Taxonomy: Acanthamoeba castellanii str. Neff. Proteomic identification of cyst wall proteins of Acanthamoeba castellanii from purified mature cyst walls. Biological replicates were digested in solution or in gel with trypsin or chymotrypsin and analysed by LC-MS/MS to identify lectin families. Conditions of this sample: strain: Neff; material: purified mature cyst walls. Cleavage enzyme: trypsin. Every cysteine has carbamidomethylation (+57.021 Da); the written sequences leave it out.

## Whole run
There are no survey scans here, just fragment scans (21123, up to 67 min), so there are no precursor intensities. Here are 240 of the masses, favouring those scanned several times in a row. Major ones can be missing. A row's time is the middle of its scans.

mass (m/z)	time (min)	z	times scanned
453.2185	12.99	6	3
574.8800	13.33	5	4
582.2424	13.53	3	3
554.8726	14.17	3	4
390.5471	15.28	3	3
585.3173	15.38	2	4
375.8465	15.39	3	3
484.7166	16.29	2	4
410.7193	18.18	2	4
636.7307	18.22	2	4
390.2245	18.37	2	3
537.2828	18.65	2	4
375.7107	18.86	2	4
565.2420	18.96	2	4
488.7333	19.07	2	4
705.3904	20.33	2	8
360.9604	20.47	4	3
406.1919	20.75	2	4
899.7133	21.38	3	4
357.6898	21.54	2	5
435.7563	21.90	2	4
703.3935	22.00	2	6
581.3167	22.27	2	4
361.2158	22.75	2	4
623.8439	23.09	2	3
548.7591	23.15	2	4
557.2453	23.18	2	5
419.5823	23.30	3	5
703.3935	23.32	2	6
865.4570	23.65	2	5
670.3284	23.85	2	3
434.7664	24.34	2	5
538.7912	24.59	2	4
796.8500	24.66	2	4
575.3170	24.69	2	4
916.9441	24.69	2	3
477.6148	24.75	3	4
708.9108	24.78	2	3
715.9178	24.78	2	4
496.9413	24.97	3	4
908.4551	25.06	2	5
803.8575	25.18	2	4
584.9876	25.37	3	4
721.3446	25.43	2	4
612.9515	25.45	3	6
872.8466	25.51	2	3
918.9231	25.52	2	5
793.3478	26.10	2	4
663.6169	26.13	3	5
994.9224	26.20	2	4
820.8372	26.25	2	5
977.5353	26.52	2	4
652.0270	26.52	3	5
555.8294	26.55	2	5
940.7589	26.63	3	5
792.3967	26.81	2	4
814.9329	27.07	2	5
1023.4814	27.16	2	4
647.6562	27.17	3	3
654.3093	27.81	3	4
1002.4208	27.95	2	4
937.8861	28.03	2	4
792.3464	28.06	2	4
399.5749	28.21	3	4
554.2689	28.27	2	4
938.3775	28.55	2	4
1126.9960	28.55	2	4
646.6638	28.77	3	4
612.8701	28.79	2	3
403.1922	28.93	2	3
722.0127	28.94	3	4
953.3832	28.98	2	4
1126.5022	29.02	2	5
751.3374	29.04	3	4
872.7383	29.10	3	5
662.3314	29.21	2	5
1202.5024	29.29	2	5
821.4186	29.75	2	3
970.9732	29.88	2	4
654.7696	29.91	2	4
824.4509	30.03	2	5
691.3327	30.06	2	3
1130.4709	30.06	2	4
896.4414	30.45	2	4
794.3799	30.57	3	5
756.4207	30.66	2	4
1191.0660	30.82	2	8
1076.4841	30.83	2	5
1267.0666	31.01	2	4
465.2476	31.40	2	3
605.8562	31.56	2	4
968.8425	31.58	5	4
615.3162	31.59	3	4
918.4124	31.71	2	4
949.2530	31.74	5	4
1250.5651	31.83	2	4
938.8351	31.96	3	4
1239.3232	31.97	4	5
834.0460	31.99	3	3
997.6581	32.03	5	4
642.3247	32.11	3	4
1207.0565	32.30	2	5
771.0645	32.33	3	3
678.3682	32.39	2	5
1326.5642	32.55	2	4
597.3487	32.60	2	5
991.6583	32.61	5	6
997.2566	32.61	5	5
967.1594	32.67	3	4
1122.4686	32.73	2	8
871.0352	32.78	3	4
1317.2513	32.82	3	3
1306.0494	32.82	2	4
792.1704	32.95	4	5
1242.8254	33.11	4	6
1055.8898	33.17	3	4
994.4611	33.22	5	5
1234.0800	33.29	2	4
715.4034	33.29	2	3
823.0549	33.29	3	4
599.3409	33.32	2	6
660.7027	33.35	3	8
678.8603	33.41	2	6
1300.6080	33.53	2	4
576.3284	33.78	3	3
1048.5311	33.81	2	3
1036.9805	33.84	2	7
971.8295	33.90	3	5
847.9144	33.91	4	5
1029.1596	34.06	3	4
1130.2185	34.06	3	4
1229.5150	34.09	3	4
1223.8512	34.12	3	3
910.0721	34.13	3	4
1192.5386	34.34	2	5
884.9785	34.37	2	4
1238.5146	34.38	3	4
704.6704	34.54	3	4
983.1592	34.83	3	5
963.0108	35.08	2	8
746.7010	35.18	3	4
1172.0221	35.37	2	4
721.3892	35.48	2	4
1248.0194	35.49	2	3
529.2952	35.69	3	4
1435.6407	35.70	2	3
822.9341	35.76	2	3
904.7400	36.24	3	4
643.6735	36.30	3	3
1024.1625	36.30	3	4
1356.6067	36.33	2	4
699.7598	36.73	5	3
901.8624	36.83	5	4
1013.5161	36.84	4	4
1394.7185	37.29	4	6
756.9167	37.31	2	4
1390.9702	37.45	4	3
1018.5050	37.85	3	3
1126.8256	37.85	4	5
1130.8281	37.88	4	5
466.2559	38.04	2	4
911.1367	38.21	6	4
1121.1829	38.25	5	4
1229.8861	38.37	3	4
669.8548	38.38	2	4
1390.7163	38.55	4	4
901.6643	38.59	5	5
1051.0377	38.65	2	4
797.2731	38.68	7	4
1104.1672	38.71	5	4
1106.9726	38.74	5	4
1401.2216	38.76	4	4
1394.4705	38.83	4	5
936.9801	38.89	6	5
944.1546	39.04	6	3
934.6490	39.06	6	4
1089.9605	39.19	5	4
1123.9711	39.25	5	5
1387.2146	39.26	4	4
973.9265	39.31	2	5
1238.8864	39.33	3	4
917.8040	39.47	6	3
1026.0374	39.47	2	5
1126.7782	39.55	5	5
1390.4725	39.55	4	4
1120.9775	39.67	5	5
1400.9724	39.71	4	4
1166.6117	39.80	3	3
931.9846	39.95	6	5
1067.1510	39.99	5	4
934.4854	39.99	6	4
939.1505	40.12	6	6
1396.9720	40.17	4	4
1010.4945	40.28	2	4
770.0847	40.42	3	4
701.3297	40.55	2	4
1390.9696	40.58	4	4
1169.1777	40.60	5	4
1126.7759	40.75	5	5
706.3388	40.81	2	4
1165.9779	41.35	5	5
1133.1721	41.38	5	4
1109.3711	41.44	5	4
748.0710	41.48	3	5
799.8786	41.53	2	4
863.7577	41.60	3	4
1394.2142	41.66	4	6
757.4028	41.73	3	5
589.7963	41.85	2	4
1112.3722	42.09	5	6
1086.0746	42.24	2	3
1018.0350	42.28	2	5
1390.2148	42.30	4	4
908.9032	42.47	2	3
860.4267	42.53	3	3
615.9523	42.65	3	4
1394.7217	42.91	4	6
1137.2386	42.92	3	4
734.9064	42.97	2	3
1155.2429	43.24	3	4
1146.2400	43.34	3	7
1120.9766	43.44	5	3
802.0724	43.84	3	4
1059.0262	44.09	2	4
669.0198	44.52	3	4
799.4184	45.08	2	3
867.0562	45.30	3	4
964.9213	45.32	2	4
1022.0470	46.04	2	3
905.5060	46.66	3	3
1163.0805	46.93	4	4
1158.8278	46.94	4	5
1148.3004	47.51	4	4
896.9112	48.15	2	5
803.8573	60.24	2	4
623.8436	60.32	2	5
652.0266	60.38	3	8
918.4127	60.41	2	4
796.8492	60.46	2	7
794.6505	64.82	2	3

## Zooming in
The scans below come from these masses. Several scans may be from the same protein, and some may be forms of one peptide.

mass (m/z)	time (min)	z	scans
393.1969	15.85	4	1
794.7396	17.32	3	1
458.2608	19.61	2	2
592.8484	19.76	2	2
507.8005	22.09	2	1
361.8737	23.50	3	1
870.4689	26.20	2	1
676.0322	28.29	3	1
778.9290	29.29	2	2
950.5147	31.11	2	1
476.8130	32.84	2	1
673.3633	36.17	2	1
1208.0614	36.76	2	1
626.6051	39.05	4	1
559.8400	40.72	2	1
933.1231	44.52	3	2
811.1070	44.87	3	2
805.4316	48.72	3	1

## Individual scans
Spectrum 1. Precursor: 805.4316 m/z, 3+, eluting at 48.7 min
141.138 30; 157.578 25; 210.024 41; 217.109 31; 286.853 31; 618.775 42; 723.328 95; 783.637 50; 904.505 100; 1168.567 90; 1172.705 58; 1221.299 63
Interpreted peaks: 904.51 = y10, 1168.57 = b12, 723.33 = b8-H2O
Putative peptide: [-17.0265]-QAVDTATAIKDAVGSVASTVASALGK
ID confidence: 0.60
Not ruled out: n/a
Protein: Catalase (ACA1_014370, L8GNF3), if the peptide is right

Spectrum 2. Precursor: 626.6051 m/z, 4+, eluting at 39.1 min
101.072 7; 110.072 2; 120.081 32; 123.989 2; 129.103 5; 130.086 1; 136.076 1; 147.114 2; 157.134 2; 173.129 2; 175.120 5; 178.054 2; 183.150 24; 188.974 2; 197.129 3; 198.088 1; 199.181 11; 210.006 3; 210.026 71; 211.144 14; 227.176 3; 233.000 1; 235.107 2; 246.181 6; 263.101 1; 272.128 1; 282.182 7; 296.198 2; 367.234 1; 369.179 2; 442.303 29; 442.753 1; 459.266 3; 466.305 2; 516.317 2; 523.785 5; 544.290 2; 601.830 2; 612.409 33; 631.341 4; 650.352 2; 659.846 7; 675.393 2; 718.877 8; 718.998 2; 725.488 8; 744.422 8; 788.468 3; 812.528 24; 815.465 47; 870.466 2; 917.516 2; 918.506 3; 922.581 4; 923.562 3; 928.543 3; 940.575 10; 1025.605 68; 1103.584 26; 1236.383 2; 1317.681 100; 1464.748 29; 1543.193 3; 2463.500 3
Interpreted peaks: 147.11 = y1 +K, 246.18 = y2 +V, 173.13 = y3++ +V, 442.30 = y4 +P, 612.41 = y6 +GL, 725.49 = y7 +L, 812.53 = y8 +S, 940.58 = y9 +Q, 675.39 = b7, 788.47 = b8 +L, 917.52 = b9 +E, 459.27 = b9++, 523.79 = b10++ +E, 1103.58 = b11 +G, 601.83 = b12++ +V, 1317.68 = b13 +D, 1464.75 = b14 +F, 631.34 = b18+++, 650.35 = b19+++ +G, 129.10 = y1-H2O, 130.09 = y1-NH3, 922.58 = y9-H2O, 923.56 = y9-NH3, 183.15 = int. PI-CO, 197.13 = int. PV, 211.14 = int. PI, 235.11 = int. DF-CO, 263.10 = int. DF, 282.18 = int. PIA, 296.20 = int. PVV, 367.23 = int. GLPV, 466.31 = int. PIAAL, 101.07 = imm Q, 110.07 = imm H, 120.08 = imm F
Putative peptide: HGKPIAALEEGVDFVQSLGLPVVK
ID confidence: 0.99
Not ruled out: n/a
Protein: Catalase (ACA1_014370, L8GNF3)

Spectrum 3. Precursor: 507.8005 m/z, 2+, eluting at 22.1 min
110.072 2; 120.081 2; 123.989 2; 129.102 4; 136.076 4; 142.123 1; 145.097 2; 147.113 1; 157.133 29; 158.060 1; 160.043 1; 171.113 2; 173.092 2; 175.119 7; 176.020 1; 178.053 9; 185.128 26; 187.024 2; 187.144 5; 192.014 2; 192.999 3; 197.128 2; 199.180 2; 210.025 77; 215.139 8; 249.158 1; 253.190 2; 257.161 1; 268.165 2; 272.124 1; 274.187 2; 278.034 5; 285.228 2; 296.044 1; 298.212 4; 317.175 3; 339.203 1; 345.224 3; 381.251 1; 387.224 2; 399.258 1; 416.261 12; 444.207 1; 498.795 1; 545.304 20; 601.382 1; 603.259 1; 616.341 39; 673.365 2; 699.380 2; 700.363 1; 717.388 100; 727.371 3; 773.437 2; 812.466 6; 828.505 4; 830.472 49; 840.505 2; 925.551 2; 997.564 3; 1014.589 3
Interpreted peaks: 175.12 = y1 +R, 274.19 = y2 +V, 345.22 = y3 +A, 416.26 = y4 +A, 545.30 = y5 +E, 616.34 = y6 +A, 717.39 = y7 +T, 830.47 = y8 +I, 185.13 = b2 +AL, 298.21 = b3 +I, 399.26 = b4 +T, 257.16 = y2-NH3, 699.38 = y7-H2O, 700.36 = y7-NH3, 812.47 = y8-H2O, 925.55 = y9-H2O, 381.25 = b4-H2O, 157.13 = a2, 498.80 = precursor-H2O++, 1014.59 = precursor, 145.10 = int. TA-CO, 171.11 = int. AV, 173.09 = int. TA, 187.14 = int. IT-CO, 197.13 = int. IT-H2O, 215.14 = int. IT, 272.12 = int. AEA
Putative peptide: ALITAEAAVR
ID confidence: 0.99
Not ruled out: n/a
Protein: Actin bundling protein (ACA1_260120, L8GG08)

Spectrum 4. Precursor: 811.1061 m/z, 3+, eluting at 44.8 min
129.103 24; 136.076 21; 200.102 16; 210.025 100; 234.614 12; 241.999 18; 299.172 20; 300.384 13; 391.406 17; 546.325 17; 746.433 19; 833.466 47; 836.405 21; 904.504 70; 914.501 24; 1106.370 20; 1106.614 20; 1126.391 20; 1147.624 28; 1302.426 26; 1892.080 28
Interpreted peaks: 546.33 = y6, 746.43 = y8 +TV, 833.47 = y9 +S, 904.50 = y10 +A, 1147.62 = y13 +GSV, 200.10 = b2 +QA, 299.17 = b3 +V, 129.10 = y1-H2O, 914.50 = y20-H2O++
Putative peptide: QAVDTATAIKDAVGSVASTVASALGK
ID confidence: 0.90
Not ruled out: n/a
Protein: Catalase (ACA1_014370, L8GNF3)

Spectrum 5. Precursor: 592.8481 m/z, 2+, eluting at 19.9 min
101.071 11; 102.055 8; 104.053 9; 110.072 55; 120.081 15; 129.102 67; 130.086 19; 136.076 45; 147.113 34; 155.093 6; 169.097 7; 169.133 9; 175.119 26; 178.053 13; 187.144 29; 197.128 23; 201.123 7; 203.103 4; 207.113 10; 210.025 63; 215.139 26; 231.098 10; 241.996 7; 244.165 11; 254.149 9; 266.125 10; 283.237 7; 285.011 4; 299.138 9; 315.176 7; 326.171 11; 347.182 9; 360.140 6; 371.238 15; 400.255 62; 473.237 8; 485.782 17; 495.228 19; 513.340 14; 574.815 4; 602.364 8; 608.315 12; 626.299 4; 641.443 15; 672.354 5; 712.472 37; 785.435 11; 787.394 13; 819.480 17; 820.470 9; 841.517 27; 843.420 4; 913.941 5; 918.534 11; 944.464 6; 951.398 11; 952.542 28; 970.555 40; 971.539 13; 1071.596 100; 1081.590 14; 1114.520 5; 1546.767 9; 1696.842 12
Interpreted peaks: 147.11 = y1 +K, 400.26 = y4 +PGV, 513.34 = y5 +L, 712.47 = y7 +AK, 841.52 = y8 +E, 970.56 = y9 +E, 485.78 = y9++, 1071.60 = y10 +T, 215.14 = b2 +LT, 672.35 = b6, 785.44 = b7 +L, 129.10 = y1-H2O, 130.09 = y1-NH3, 952.54 = y9-H2O, 197.13 = b2-H2O, 326.17 = b3-H2O, 187.14 = a2, 203.10 = int. TE-CO, 231.10 = int. TE, 254.15 = int. PGV, 360.14 = int. TEE, 102.06 = imm E
Putative peptide: LTEEAKLPGVK
ID confidence: 0.99
Not ruled out: n/a
Protein: Actin bundling protein (ACA1_260120, L8GG08)

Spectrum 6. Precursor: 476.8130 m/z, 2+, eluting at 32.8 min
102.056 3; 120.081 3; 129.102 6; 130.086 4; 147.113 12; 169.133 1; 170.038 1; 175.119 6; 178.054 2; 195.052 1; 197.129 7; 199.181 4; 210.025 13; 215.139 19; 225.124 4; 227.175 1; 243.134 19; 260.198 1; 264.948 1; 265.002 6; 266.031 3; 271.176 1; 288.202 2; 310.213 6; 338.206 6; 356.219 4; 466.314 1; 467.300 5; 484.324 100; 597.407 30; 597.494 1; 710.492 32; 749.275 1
Interpreted peaks: 175.12 = y1 +R, 288.20 = y2 +L, 484.32 = y4 +PV, 597.41 = y5 +I, 710.49 = y6 +I, 243.13 = b2 +EL, 356.22 = b3 +I, 271.18 = y2-NH3, 466.31 = y4-H2O, 467.30 = y4-NH3, 225.12 = b2-H2O, 338.21 = b3-H2O, 102.06 = a1, 215.14 = a2, 169.13 = int. PV-CO, 197.13 = int. PV, 199.18 = int. LI-CO, 227.18 = int. LI, 310.21 = int. IPV
Putative peptide: ELIIPVLR
ID confidence: 0.99
Not ruled out: n/a
Protein: IQGAPrelated protein (ACA1_175620, L8HI44)

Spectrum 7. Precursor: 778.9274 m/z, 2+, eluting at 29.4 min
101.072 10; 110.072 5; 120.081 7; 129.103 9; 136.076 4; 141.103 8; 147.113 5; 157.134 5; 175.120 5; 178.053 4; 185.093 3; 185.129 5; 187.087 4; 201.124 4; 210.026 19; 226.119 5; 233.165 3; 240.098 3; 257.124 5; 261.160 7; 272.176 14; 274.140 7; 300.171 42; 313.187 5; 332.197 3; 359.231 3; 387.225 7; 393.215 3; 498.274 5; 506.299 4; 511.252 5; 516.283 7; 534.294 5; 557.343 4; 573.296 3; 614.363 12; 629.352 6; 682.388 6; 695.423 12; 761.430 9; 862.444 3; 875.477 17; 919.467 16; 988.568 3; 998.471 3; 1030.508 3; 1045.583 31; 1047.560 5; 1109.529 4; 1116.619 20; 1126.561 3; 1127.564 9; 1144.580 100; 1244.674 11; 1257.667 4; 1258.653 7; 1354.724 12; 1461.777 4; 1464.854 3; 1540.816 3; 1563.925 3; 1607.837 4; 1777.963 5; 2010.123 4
Interpreted peaks: 175.12 = y1 +R, 557.34 = y5, 614.36 = y6 +G, 761.43 = y7 +F, 875.48 = y8 +N, 988.57 = y9 +L, 1045.58 = y10 +G, 1116.62 = y11 +A, 1244.67 = y12 +Q, 185.13 = b2 +AL, 313.19 = b3 +Q, 682.39 = b7, 1354.72 = y13-H2O, 157.13 = a2, 226.12 = int. GPA, 257.12 = int. QAG, 101.07 = imm Q, 120.08 = imm F
Putative peptide: ALQQAGLNFGPATLR
ID confidence: 0.99
Not ruled out: n/a
Protein: Programmed cell death protein 6, putative (ACA1_065950, L8GWZ0)

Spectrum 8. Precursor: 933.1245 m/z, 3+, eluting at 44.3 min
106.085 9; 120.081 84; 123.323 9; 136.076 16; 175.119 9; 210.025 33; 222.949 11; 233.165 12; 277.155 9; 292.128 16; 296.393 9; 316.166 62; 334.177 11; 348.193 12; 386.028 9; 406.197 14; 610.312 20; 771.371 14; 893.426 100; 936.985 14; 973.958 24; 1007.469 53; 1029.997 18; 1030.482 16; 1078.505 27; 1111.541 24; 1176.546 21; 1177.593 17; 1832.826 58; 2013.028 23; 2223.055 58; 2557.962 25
Interpreted peaks: 175.12 = y1 +R, 610.31 = y4 +FCK, 893.43 = y7 +PAD, 1007.47 = y8 +N, 1078.51 = y9 +A, 1177.59 = y10 +V, 771.37 = y13++ +YNS, 1832.83 = y15 +YQ, 1030.00 = y17++ +LL, 1111.54 = y18++ +Y, 334.18 = b3 +VSF, 316.17 = b3-H2O, 277.16 = int. YL, 292.13 = int. YQ, 348.19 = int. SFL, 406.20 = int. LEY, 120.08 = imm F, 136.08 = imm Y
Putative peptide: VSFLEYLLYQYNSVANPADFCKR
ID confidence: 0.99
Not ruled out: n/a
Protein: Actin bundling protein (ACA1_260120, L8GG08)

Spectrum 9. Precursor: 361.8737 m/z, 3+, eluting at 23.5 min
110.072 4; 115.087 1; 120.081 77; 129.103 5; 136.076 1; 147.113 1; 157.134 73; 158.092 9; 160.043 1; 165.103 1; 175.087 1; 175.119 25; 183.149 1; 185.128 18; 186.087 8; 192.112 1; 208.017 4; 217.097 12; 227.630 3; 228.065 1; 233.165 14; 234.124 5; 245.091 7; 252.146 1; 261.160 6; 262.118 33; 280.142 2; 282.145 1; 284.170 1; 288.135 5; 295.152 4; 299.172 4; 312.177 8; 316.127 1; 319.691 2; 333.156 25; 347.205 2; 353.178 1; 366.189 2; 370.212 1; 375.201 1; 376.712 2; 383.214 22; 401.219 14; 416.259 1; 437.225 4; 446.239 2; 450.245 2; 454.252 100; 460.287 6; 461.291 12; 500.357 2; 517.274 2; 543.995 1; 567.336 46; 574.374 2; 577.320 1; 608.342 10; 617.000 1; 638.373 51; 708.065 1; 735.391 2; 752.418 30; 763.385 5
Interpreted peaks: 175.12 = y1 +R, 312.18 = y2 +H, 383.21 = y3 +A, 192.11 = y3++, 454.25 = y4 +A, 227.63 = y4++, 567.34 = y5 +I, 284.17 = y5++, 638.37 = y6 +A, 319.69 = y6++, 752.42 = y7 +N, 376.71 = y7++, 450.25 = y8++ +F, 185.13 = b2 +AL, 446.24 = b4 +FN, 517.27 = b5 +A, 158.09 = y1-NH3, 295.15 = y2-NH3, 366.19 = y3-NH3, 437.23 = y4-NH3, 735.39 = y7-NH3, 157.13 = a2, 186.09 = int. NA, 233.17 = int. LF-CO, 234.12 = int. FN-CO, 261.16 = int. LF, 262.12 = int. FN, 280.14 = int. AAH, 299.17 = int. NAI, 333.16 = int. FNA, 375.20 = int. LFN, 110.07 = imm H, 120.08 = imm F
Putative peptide: ALFNAIAAHR
ID confidence: 0.99
Not ruled out: n/a
Protein: Catalase (ACA1_014370, L8GNF3)

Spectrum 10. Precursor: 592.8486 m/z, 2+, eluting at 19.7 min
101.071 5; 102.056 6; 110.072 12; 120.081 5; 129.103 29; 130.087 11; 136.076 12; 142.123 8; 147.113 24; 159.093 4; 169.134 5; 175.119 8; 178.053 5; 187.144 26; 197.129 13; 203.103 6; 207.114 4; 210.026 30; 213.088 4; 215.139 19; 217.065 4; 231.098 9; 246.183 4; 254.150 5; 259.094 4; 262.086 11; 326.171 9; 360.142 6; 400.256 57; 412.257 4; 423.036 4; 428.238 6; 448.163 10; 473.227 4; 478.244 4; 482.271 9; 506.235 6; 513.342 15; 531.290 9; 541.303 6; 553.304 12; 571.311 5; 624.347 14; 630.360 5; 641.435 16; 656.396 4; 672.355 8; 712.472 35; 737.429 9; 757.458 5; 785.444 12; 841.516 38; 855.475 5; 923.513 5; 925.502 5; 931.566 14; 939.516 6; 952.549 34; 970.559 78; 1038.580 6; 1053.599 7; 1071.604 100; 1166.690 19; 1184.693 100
The same precursor as scan 5 and at about the same time. The peaks in common include that scan's b7, y1, y4, y5, y7, y8, y9 and y10.
Interpreted peaks: 147.11 = y1 +K, 246.18 = y2 +V, 400.26 = y4 +PG, 513.34 = y5 +L, 641.44 = y6 +K, 712.47 = y7 +A, 841.52 = y8 +E, 970.56 = y9 +E, 1071.60 = y10 +T, 215.14 = b2 +LT, 473.23 = b4 +EE, 672.36 = b6 +AK, 785.44 = b7 +L, 939.52 = b9 +PG, 1038.58 = b10 +V, 129.10 = y1-H2O, 130.09 = y1-NH3, 412.26 = y8-H2O++, 952.55 = y9-H2O, 1053.60 = y10-H2O, 197.13 = b2-H2O, 326.17 = b3-H2O, 187.14 = a2, 1184.69 = precursor, 203.10 = int. TE-CO, 213.09 = int. TE-H2O, 231.10 = int. TE, 254.15 = int. PGV, 259.09 = int. EE, 360.14 = int. TEE, 102.06 = imm E
Putative peptide: LTEEAKLPGVK
ID confidence: 0.99
Not ruled out: n/a
Protein: Actin bundling protein (ACA1_260120, L8GG08)

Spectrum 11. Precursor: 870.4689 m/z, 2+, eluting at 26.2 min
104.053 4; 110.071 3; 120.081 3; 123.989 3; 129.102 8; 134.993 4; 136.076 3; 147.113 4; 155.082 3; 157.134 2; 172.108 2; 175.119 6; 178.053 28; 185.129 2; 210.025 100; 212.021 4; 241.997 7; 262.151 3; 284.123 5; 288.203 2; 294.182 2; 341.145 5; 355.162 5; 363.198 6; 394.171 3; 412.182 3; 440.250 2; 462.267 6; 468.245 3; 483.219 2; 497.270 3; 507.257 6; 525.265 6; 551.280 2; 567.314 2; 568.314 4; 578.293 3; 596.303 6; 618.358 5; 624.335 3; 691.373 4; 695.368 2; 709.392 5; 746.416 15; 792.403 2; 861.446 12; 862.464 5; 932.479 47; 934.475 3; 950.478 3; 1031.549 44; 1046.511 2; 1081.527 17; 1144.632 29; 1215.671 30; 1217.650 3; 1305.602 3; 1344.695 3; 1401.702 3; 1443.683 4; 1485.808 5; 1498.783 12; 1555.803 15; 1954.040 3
Interpreted peaks: 175.12 = y1 +R, 262.15 = y2 +S, 363.20 = y3 +T, 462.27 = y4 +V, 618.36 = y6 +GV, 746.42 = y7 +Q, 861.45 = y8 +D, 932.48 = y9 +A, 1031.55 = y10 +V, 1144.63 = y11 +L, 1215.67 = y12 +A, 1344.70 = y13 +E, 1498.78 = y15 +PG, 1555.80 = y16 +G, 185.13 = b2 +LA, 525.27 = b6, 596.30 = b7 +A, 709.39 = b8 +L, 507.26 = b6-H2O, 578.29 = b7-H2O, 691.37 = b8-H2O, 157.13 = a2, 497.27 = a6, 155.08 = int. GP, 284.12 = int. PGE, 341.15 = int. GPGE, 355.16 = int. PGEA, 468.25 = int. PGEAL, 567.31 = int. PGEALV
Putative peptide: LAGPGEALVADQGVVTSR
ID confidence: 0.99
Not ruled out: n/a
Protein: Catalase (ACA1_014370, L8GNF3)

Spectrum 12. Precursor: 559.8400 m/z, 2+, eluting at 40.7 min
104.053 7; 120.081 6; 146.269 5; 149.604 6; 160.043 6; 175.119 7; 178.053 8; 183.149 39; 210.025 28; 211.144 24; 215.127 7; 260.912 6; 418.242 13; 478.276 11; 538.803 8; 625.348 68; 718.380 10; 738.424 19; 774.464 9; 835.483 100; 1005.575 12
Interpreted peaks: 175.12 = y1 +R, 478.28 = y4 +GVF, 625.35 = y5 +F, 738.42 = y6 +I, 835.48 = y7 +P, 418.24 = y7++, 1005.58 = y9 +GL, 183.15 = int. LP-CO, 211.14 = int. LP, 120.08 = imm F
Putative peptide: LGLPIFGVFR
ID confidence: 0.99
Not ruled out: n/a
Protein: acetyl-CoA C-acyltransferase (ACA1_066060, L8GXR2)

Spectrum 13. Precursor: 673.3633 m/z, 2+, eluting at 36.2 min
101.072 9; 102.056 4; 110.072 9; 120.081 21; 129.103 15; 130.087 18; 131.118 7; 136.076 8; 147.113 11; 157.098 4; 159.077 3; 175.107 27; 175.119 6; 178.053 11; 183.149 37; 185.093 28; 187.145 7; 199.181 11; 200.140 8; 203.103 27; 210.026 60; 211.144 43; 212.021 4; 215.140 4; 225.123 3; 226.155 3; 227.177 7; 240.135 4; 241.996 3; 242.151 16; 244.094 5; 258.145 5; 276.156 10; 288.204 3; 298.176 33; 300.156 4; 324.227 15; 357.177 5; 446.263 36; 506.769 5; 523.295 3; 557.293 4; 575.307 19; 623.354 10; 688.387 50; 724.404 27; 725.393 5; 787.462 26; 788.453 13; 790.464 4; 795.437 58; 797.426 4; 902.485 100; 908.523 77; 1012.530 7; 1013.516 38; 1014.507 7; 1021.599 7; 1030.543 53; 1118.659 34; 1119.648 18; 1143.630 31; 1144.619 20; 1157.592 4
Interpreted peaks: 147.11 = y1 +K, 276.16 = y2 +E, 446.26 = y4 +GL, 575.31 = y5 +E, 688.39 = y6 +L, 787.46 = y7 +V, 902.49 = y8 +D, 1030.54 = y9 +Q, 1143.63 = y10 +L, 203.10 = b2 +TT, 129.10 = y1-H2O, 130.09 = y1-NH3, 258.15 = y2-H2O, 557.29 = y5-H2O, 1012.53 = y9-H2O, 1013.52 = y9-NH3, 506.77 = y9-H2O++, 185.09 = b2-H2O, 298.18 = b3-H2O, 175.11 = a2, 187.15 = int. TL-CO, 215.14 = int. TL, 242.15 = int. LQ, 244.09 = int. QD, 300.16 = int. LEG, 357.18 = int. LQD, 101.07 = imm Q, 102.06 = imm E
Putative peptide: TTLQDVLEGLEK
ID confidence: 0.99
Not ruled out: n/a
Protein: IQGAPrelated protein (ACA1_175620, L8HI44)

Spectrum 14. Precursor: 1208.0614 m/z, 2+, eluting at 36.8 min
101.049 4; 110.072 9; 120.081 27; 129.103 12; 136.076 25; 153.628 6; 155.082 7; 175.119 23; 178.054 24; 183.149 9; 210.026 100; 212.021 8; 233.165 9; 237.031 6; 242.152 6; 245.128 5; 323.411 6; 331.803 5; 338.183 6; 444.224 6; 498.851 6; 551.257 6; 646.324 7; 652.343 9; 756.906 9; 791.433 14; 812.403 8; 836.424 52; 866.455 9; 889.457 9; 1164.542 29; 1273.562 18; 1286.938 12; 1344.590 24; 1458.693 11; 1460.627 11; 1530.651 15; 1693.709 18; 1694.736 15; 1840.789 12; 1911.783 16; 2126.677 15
Interpreted peaks: none made
Putative peptide: no reliable match

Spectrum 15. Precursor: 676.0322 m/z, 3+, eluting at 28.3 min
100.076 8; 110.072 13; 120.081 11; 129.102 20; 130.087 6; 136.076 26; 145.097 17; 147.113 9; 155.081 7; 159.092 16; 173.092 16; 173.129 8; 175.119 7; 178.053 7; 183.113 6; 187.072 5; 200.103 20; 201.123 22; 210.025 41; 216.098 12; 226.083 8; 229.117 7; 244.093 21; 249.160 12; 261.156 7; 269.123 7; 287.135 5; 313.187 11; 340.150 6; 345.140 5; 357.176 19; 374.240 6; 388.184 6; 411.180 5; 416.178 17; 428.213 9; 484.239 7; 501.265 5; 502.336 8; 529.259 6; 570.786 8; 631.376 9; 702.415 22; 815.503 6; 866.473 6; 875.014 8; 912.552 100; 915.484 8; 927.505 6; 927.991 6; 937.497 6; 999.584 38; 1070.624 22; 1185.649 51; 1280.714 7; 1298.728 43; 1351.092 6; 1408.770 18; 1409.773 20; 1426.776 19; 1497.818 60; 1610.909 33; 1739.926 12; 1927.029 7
Interpreted peaks: 147.11 = y1 +K, 261.16 = y2 +N, 374.24 = y3 +L, 502.34 = y4 +K, 631.38 = y5 +E, 702.42 = y6 +A, 815.50 = y7 +L, 912.55 = y8 +P, 999.58 = y9 +S, 1070.62 = y10 +A, 1185.65 = y11 +D, 1298.73 = y12 +L, 1426.78 = y13 +Q, 1497.82 = y14 +A, 1610.91 = y15 +L, 927.51 = y17++ +NE, 173.09 = b2 +AT, 287.14 = b3 +N, 416.18 = b4 +E, 529.26 = b5 +L, 129.10 = y1-H2O, 130.09 = y1-NH3, 1280.71 = y12-H2O, 1408.77 = y13-H2O, 1409.77 = y13-NH3, 155.08 = b2-H2O, 269.12 = b3-H2O, 145.10 = a2, 388.18 = a4, 501.27 = a5, 187.07 = int. DA, 200.10 = int. AQ, 201.12 = int. LD-CO, 216.10 = int. TN, 226.08 = int. NE-H2O, 229.12 = int. LD, 244.09 = int. NE, 313.19 = int. LAQ, 345.14 = int. TNE, 357.18 = int. NEL, 428.21 = int. NELA
Putative peptide: ATNELAQLDASPLAEKLNK
ID confidence: 0.99
Not ruled out: n/a
Protein: Actin bundling protein (ACA1_260120, L8GG08)

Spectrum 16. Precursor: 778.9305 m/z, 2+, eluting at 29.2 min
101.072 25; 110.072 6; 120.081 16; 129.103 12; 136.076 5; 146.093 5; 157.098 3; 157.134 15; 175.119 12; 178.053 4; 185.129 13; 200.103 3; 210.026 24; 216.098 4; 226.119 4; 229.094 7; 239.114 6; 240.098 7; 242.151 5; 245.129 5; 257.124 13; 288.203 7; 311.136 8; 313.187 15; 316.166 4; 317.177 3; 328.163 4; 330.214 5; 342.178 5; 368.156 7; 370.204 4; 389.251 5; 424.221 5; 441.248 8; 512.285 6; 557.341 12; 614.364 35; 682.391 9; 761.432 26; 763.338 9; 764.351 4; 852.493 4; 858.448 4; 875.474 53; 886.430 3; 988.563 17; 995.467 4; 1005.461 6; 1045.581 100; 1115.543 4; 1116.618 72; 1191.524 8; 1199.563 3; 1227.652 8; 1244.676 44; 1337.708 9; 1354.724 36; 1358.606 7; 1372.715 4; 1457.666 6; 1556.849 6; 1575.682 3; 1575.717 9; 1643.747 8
The same precursor as scan 7 and at about the same time. Shared peaks include scan 7's y5, y6, y7, y8, y9, y10, y11 and y12.
Interpreted peaks: 175.12 = y1 +R, 288.20 = y2 +L, 389.25 = y3 +T, 557.34 = y5 +PA, 614.36 = y6 +G, 761.43 = y7 +F, 875.47 = y8 +N, 988.56 = y9 +L, 1045.58 = y10 +G, 1116.62 = y11 +A, 1244.68 = y12 +Q, 185.13 = b2 +AL, 313.19 = b3 +Q, 441.25 = b4 +Q, 512.29 = b5 +A, 682.39 = b7 +GL, 858.45 = y8-NH3, 1227.65 = y12-NH3, 1354.72 = y13-H2O, 424.22 = b4-NH3, 157.13 = a2, 1556.85 = precursor, 200.10 = int. QA, 226.12 = int. GPA, 242.15 = int. LQ, 257.12 = int. QQ, 328.16 = int. QQA, 101.07 = imm Q, 120.08 = imm F
Putative peptide: ALQQAGLNFGPATLR
ID confidence: 0.99
Not ruled out: n/a
Protein: Programmed cell death protein 6, putative (ACA1_065950, L8GWZ0)

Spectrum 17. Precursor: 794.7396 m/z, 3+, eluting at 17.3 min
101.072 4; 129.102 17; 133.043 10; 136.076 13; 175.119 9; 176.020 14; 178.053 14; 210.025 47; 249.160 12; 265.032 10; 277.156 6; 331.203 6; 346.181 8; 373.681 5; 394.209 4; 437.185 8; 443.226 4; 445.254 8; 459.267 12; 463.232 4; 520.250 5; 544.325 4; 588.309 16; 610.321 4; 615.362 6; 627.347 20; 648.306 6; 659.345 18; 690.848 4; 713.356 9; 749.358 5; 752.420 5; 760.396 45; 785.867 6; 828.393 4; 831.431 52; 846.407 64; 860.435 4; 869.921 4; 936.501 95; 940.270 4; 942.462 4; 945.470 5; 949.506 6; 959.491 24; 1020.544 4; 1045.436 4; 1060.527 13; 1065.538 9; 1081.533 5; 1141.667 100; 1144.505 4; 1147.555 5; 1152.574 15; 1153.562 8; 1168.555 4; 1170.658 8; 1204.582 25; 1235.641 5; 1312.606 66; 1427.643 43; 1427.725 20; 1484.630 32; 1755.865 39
Interpreted peaks: 175.12 = y1 +R, 331.20 = y3 +GV, 459.27 = y5 +GA, 588.31 = y6 +E, 659.35 = y7 +A, 760.40 = y8 +T, 831.43 = y9 +A, 959.49 = y10 +Q, 1060.53 = y11 +T, 1147.56 = y12 +S, 1204.58 = y13 +G, 1755.87 = y20, 942.46 = y21++ +Q, 627.35 = b6, 949.51 = b10, 1020.54 = b11 +A, 1235.64 = b14 +SAG, 869.92 = y20-NH3++, 610.32 = b6-NH3, 394.21 = int. PPGAA, 443.23 = int. KGEQ, 101.07 = imm Q
Putative peptide: AIKGEQPPGAASAGSTQATAEGAGVR
ID confidence: 0.99
Not ruled out: n/a
Protein: Uncharacterized protein (ACA1_158020, L8HBG0)

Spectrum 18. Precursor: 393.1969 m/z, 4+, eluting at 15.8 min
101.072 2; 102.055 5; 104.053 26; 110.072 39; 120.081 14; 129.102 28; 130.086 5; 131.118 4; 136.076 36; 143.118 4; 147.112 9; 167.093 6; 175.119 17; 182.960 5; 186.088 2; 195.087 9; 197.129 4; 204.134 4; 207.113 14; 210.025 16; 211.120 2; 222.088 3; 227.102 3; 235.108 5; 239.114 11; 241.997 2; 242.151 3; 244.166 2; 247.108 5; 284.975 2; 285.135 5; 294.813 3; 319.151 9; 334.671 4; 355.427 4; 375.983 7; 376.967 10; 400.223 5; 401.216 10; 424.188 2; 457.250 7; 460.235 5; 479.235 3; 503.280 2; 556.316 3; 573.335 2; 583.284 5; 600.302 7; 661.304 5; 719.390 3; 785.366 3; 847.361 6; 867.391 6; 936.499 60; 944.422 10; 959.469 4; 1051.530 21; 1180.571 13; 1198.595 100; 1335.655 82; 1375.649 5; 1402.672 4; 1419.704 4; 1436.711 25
Interpreted peaks: 175.12 = y1 +R, 401.22 = y3 +PE, 400.22 = y6++ +ERI, 936.50 = y7 +H, 1051.53 = y8 +D, 1198.60 = y9 +F, 1335.66 = y10 +H, 334.67 = y10++++, 1436.71 = y11 +T, 460.24 = y7-NH3++, 1180.57 = y9-H2O, 211.12 = int. TH-CO, 227.10 = int. PE, 239.11 = int. TH, 285.14 = int. HF, 102.06 = imm E, 104.05 = imm M, 110.07 = imm H, 120.08 = imm F
Putative peptide: MTHFDHERIPER as its M+2 isotope
ID confidence: 0.90
Not ruled out: n/a
Protein: Catalase (ACA1_014370, L8GNF3)

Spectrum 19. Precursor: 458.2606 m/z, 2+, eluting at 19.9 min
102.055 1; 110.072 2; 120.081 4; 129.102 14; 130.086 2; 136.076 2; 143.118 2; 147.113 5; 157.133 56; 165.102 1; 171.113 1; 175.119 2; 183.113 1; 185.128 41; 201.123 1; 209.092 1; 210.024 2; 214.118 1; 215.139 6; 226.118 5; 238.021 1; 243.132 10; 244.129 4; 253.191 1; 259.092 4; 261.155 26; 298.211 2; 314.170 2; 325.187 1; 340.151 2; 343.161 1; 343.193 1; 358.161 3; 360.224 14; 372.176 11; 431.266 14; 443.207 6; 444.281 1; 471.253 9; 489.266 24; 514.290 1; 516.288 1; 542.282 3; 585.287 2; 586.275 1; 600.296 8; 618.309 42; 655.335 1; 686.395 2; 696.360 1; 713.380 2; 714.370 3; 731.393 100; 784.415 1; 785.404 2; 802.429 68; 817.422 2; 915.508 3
Interpreted peaks: 147.11 = y1 +K, 261.16 = y2 +N, 360.22 = y3 +V, 489.27 = y4 +E, 618.31 = y5 +E, 731.39 = y6 +L, 802.43 = y7 +A, 185.13 = b2 +LA, 298.21 = b3 +L, 129.10 = y1-H2O, 130.09 = y1-NH3, 244.13 = y2-NH3, 471.25 = y4-H2O, 600.30 = y5-H2O, 713.38 = y6-H2O, 714.37 = y6-NH3, 784.42 = y7-H2O, 785.40 = y7-NH3, 157.13 = a2, 915.51 = precursor, 214.12 = int. VN, 215.14 = int. LE-CO, 243.13 = int. LE, 259.09 = int. EE, 314.17 = int. ALE, 340.15 = int. EEV-H2O, 343.16 = int. EVN, 358.16 = int. EEV, 372.18 = int. LEE, 102.06 = imm E
Putative peptide: LALEEVNK
ID confidence: 0.99
Not ruled out: n/a
Protein: Actin bundling protein (ACA1_260120, L8GG08)

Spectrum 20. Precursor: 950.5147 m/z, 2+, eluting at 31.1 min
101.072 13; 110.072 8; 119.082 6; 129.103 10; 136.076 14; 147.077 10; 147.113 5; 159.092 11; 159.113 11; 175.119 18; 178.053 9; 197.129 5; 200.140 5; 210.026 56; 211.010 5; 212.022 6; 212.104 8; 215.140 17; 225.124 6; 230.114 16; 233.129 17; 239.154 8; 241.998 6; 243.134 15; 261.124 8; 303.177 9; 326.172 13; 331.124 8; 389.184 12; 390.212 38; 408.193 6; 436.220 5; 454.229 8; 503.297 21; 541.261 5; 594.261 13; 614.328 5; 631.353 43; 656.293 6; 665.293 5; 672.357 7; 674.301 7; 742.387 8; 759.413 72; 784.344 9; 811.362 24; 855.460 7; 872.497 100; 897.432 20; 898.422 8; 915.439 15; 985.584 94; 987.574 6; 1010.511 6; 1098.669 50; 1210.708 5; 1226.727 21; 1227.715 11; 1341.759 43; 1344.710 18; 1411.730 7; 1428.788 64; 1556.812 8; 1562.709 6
Interpreted peaks: 175.12 = y1 +R, 303.18 = y2 +Q, 390.21 = y3 +S, 503.30 = y4 +L, 631.35 = y5 +Q, 759.41 = y6 +Q, 872.50 = y7 +L, 985.58 = y8 +L, 1098.67 = y9 +L, 1226.73 = y10 +Q, 1341.76 = y11 +D, 1428.79 = y12 +S, 243.13 = b2 +EL, 674.30 = b6, 915.44 = b8 +QL, 614.33 = y5-NH3, 742.39 = y6-NH3, 855.46 = y7-NH3, 225.12 = b2-H2O, 326.17 = b3-H2O, 454.23 = b4-H2O, 541.26 = b5-H2O, 656.29 = b6-H2O, 784.34 = b7-H2O, 897.43 = b8-H2O, 898.42 = b8-NH3, 1010.51 = b9-H2O, 215.14 = a2, 212.10 = int. TQ-H2O, 230.11 = int. TQ, 331.12 = int. QSD, 101.07 = imm Q
Putative peptide: ELTQSDQLLLQQLSQR
ID confidence: 0.99
Not ruled out: n/a
Protein: Uncharacterized protein (ACA1_158020, L8HBG0)

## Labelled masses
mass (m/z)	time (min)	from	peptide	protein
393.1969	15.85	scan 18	MTHFDHERIPER as its M+2 isotope	Catalase (L8GNF3)
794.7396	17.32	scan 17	AIKGEQPPGAASAGSTQATAEGAGVR	Uncharacterized protein (L8HBG0)
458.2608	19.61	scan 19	LALEEVNK	Actin bundling protein (L8GG08)
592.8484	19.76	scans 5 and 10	LTEEAKLPGVK	Actin bundling protein (L8GG08)
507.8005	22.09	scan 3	ALITAEAAVR	Actin bundling protein (L8GG08)
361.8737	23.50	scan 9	ALFNAIAAHR	Catalase (L8GNF3)
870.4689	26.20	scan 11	LAGPGEALVADQGVVTSR	Catalase (L8GNF3)
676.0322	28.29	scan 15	ATNELAQLDASPLAEKLNK	Actin bundling protein (L8GG08)
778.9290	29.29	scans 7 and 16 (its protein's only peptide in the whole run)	ALQQAGLNFGPATLR	Programmed cell death protein 6, putative (L8GWZ0) (rests on one peptide)
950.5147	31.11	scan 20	ELTQSDQLLLQQLSQR	Uncharacterized protein (L8HBG0)
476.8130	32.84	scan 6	ELIIPVLR	IQGAPrelated protein (L8HI44)
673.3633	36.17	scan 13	TTLQDVLEGLEK	IQGAPrelated protein (L8HI44)
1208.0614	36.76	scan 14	not assigned	-
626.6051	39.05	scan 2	HGKPIAALEEGVDFVQSLGLPVVK	Catalase (L8GNF3)
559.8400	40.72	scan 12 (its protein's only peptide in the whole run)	LGLPIFGVFR	acetyl-CoA C-acyltransferase (L8GXR2) (rests on one peptide)
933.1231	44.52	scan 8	VSFLEYLLYQYNSVANPADFCKR	Actin bundling protein (L8GG08)
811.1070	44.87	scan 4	QAVDTATAIKDAVGSVASTVASALGK	Catalase (L8GNF3)
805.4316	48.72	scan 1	[-17.0265]-QAVDTATAIKDAVGSVASTVASALGK (uncertain)	Catalase (L8GNF3), if the peptide is right

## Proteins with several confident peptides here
- Scans 2, 4, 9, 11 and 18: 5 peptides of Catalase (ACA1_014370, L8GNF3). These scans cover residues 6-31, 86-97, 653-694 and 706-715 of its 726 residues. Scan 1 may belong here too.
- Scans 3, 5, 8, 10, 15 and 19: 5 peptides of Actin bundling protein (ACA1_260120, L8GG08). These scans cover residues 133-155, 170-177, 189-199 and 203-231 of its 269 residues.
- Scans 6 and 13: 2 peptides of IQGAPrelated protein (ACA1_175620, L8HI44). These scans cover residues 261-272 and 697-704 of its 947 residues.
- Scans 17 and 20: 2 peptides of Uncharacterized protein (ACA1_158020, L8HBG0). These scans cover residues 96-121 and 198-213 of its 220 residues.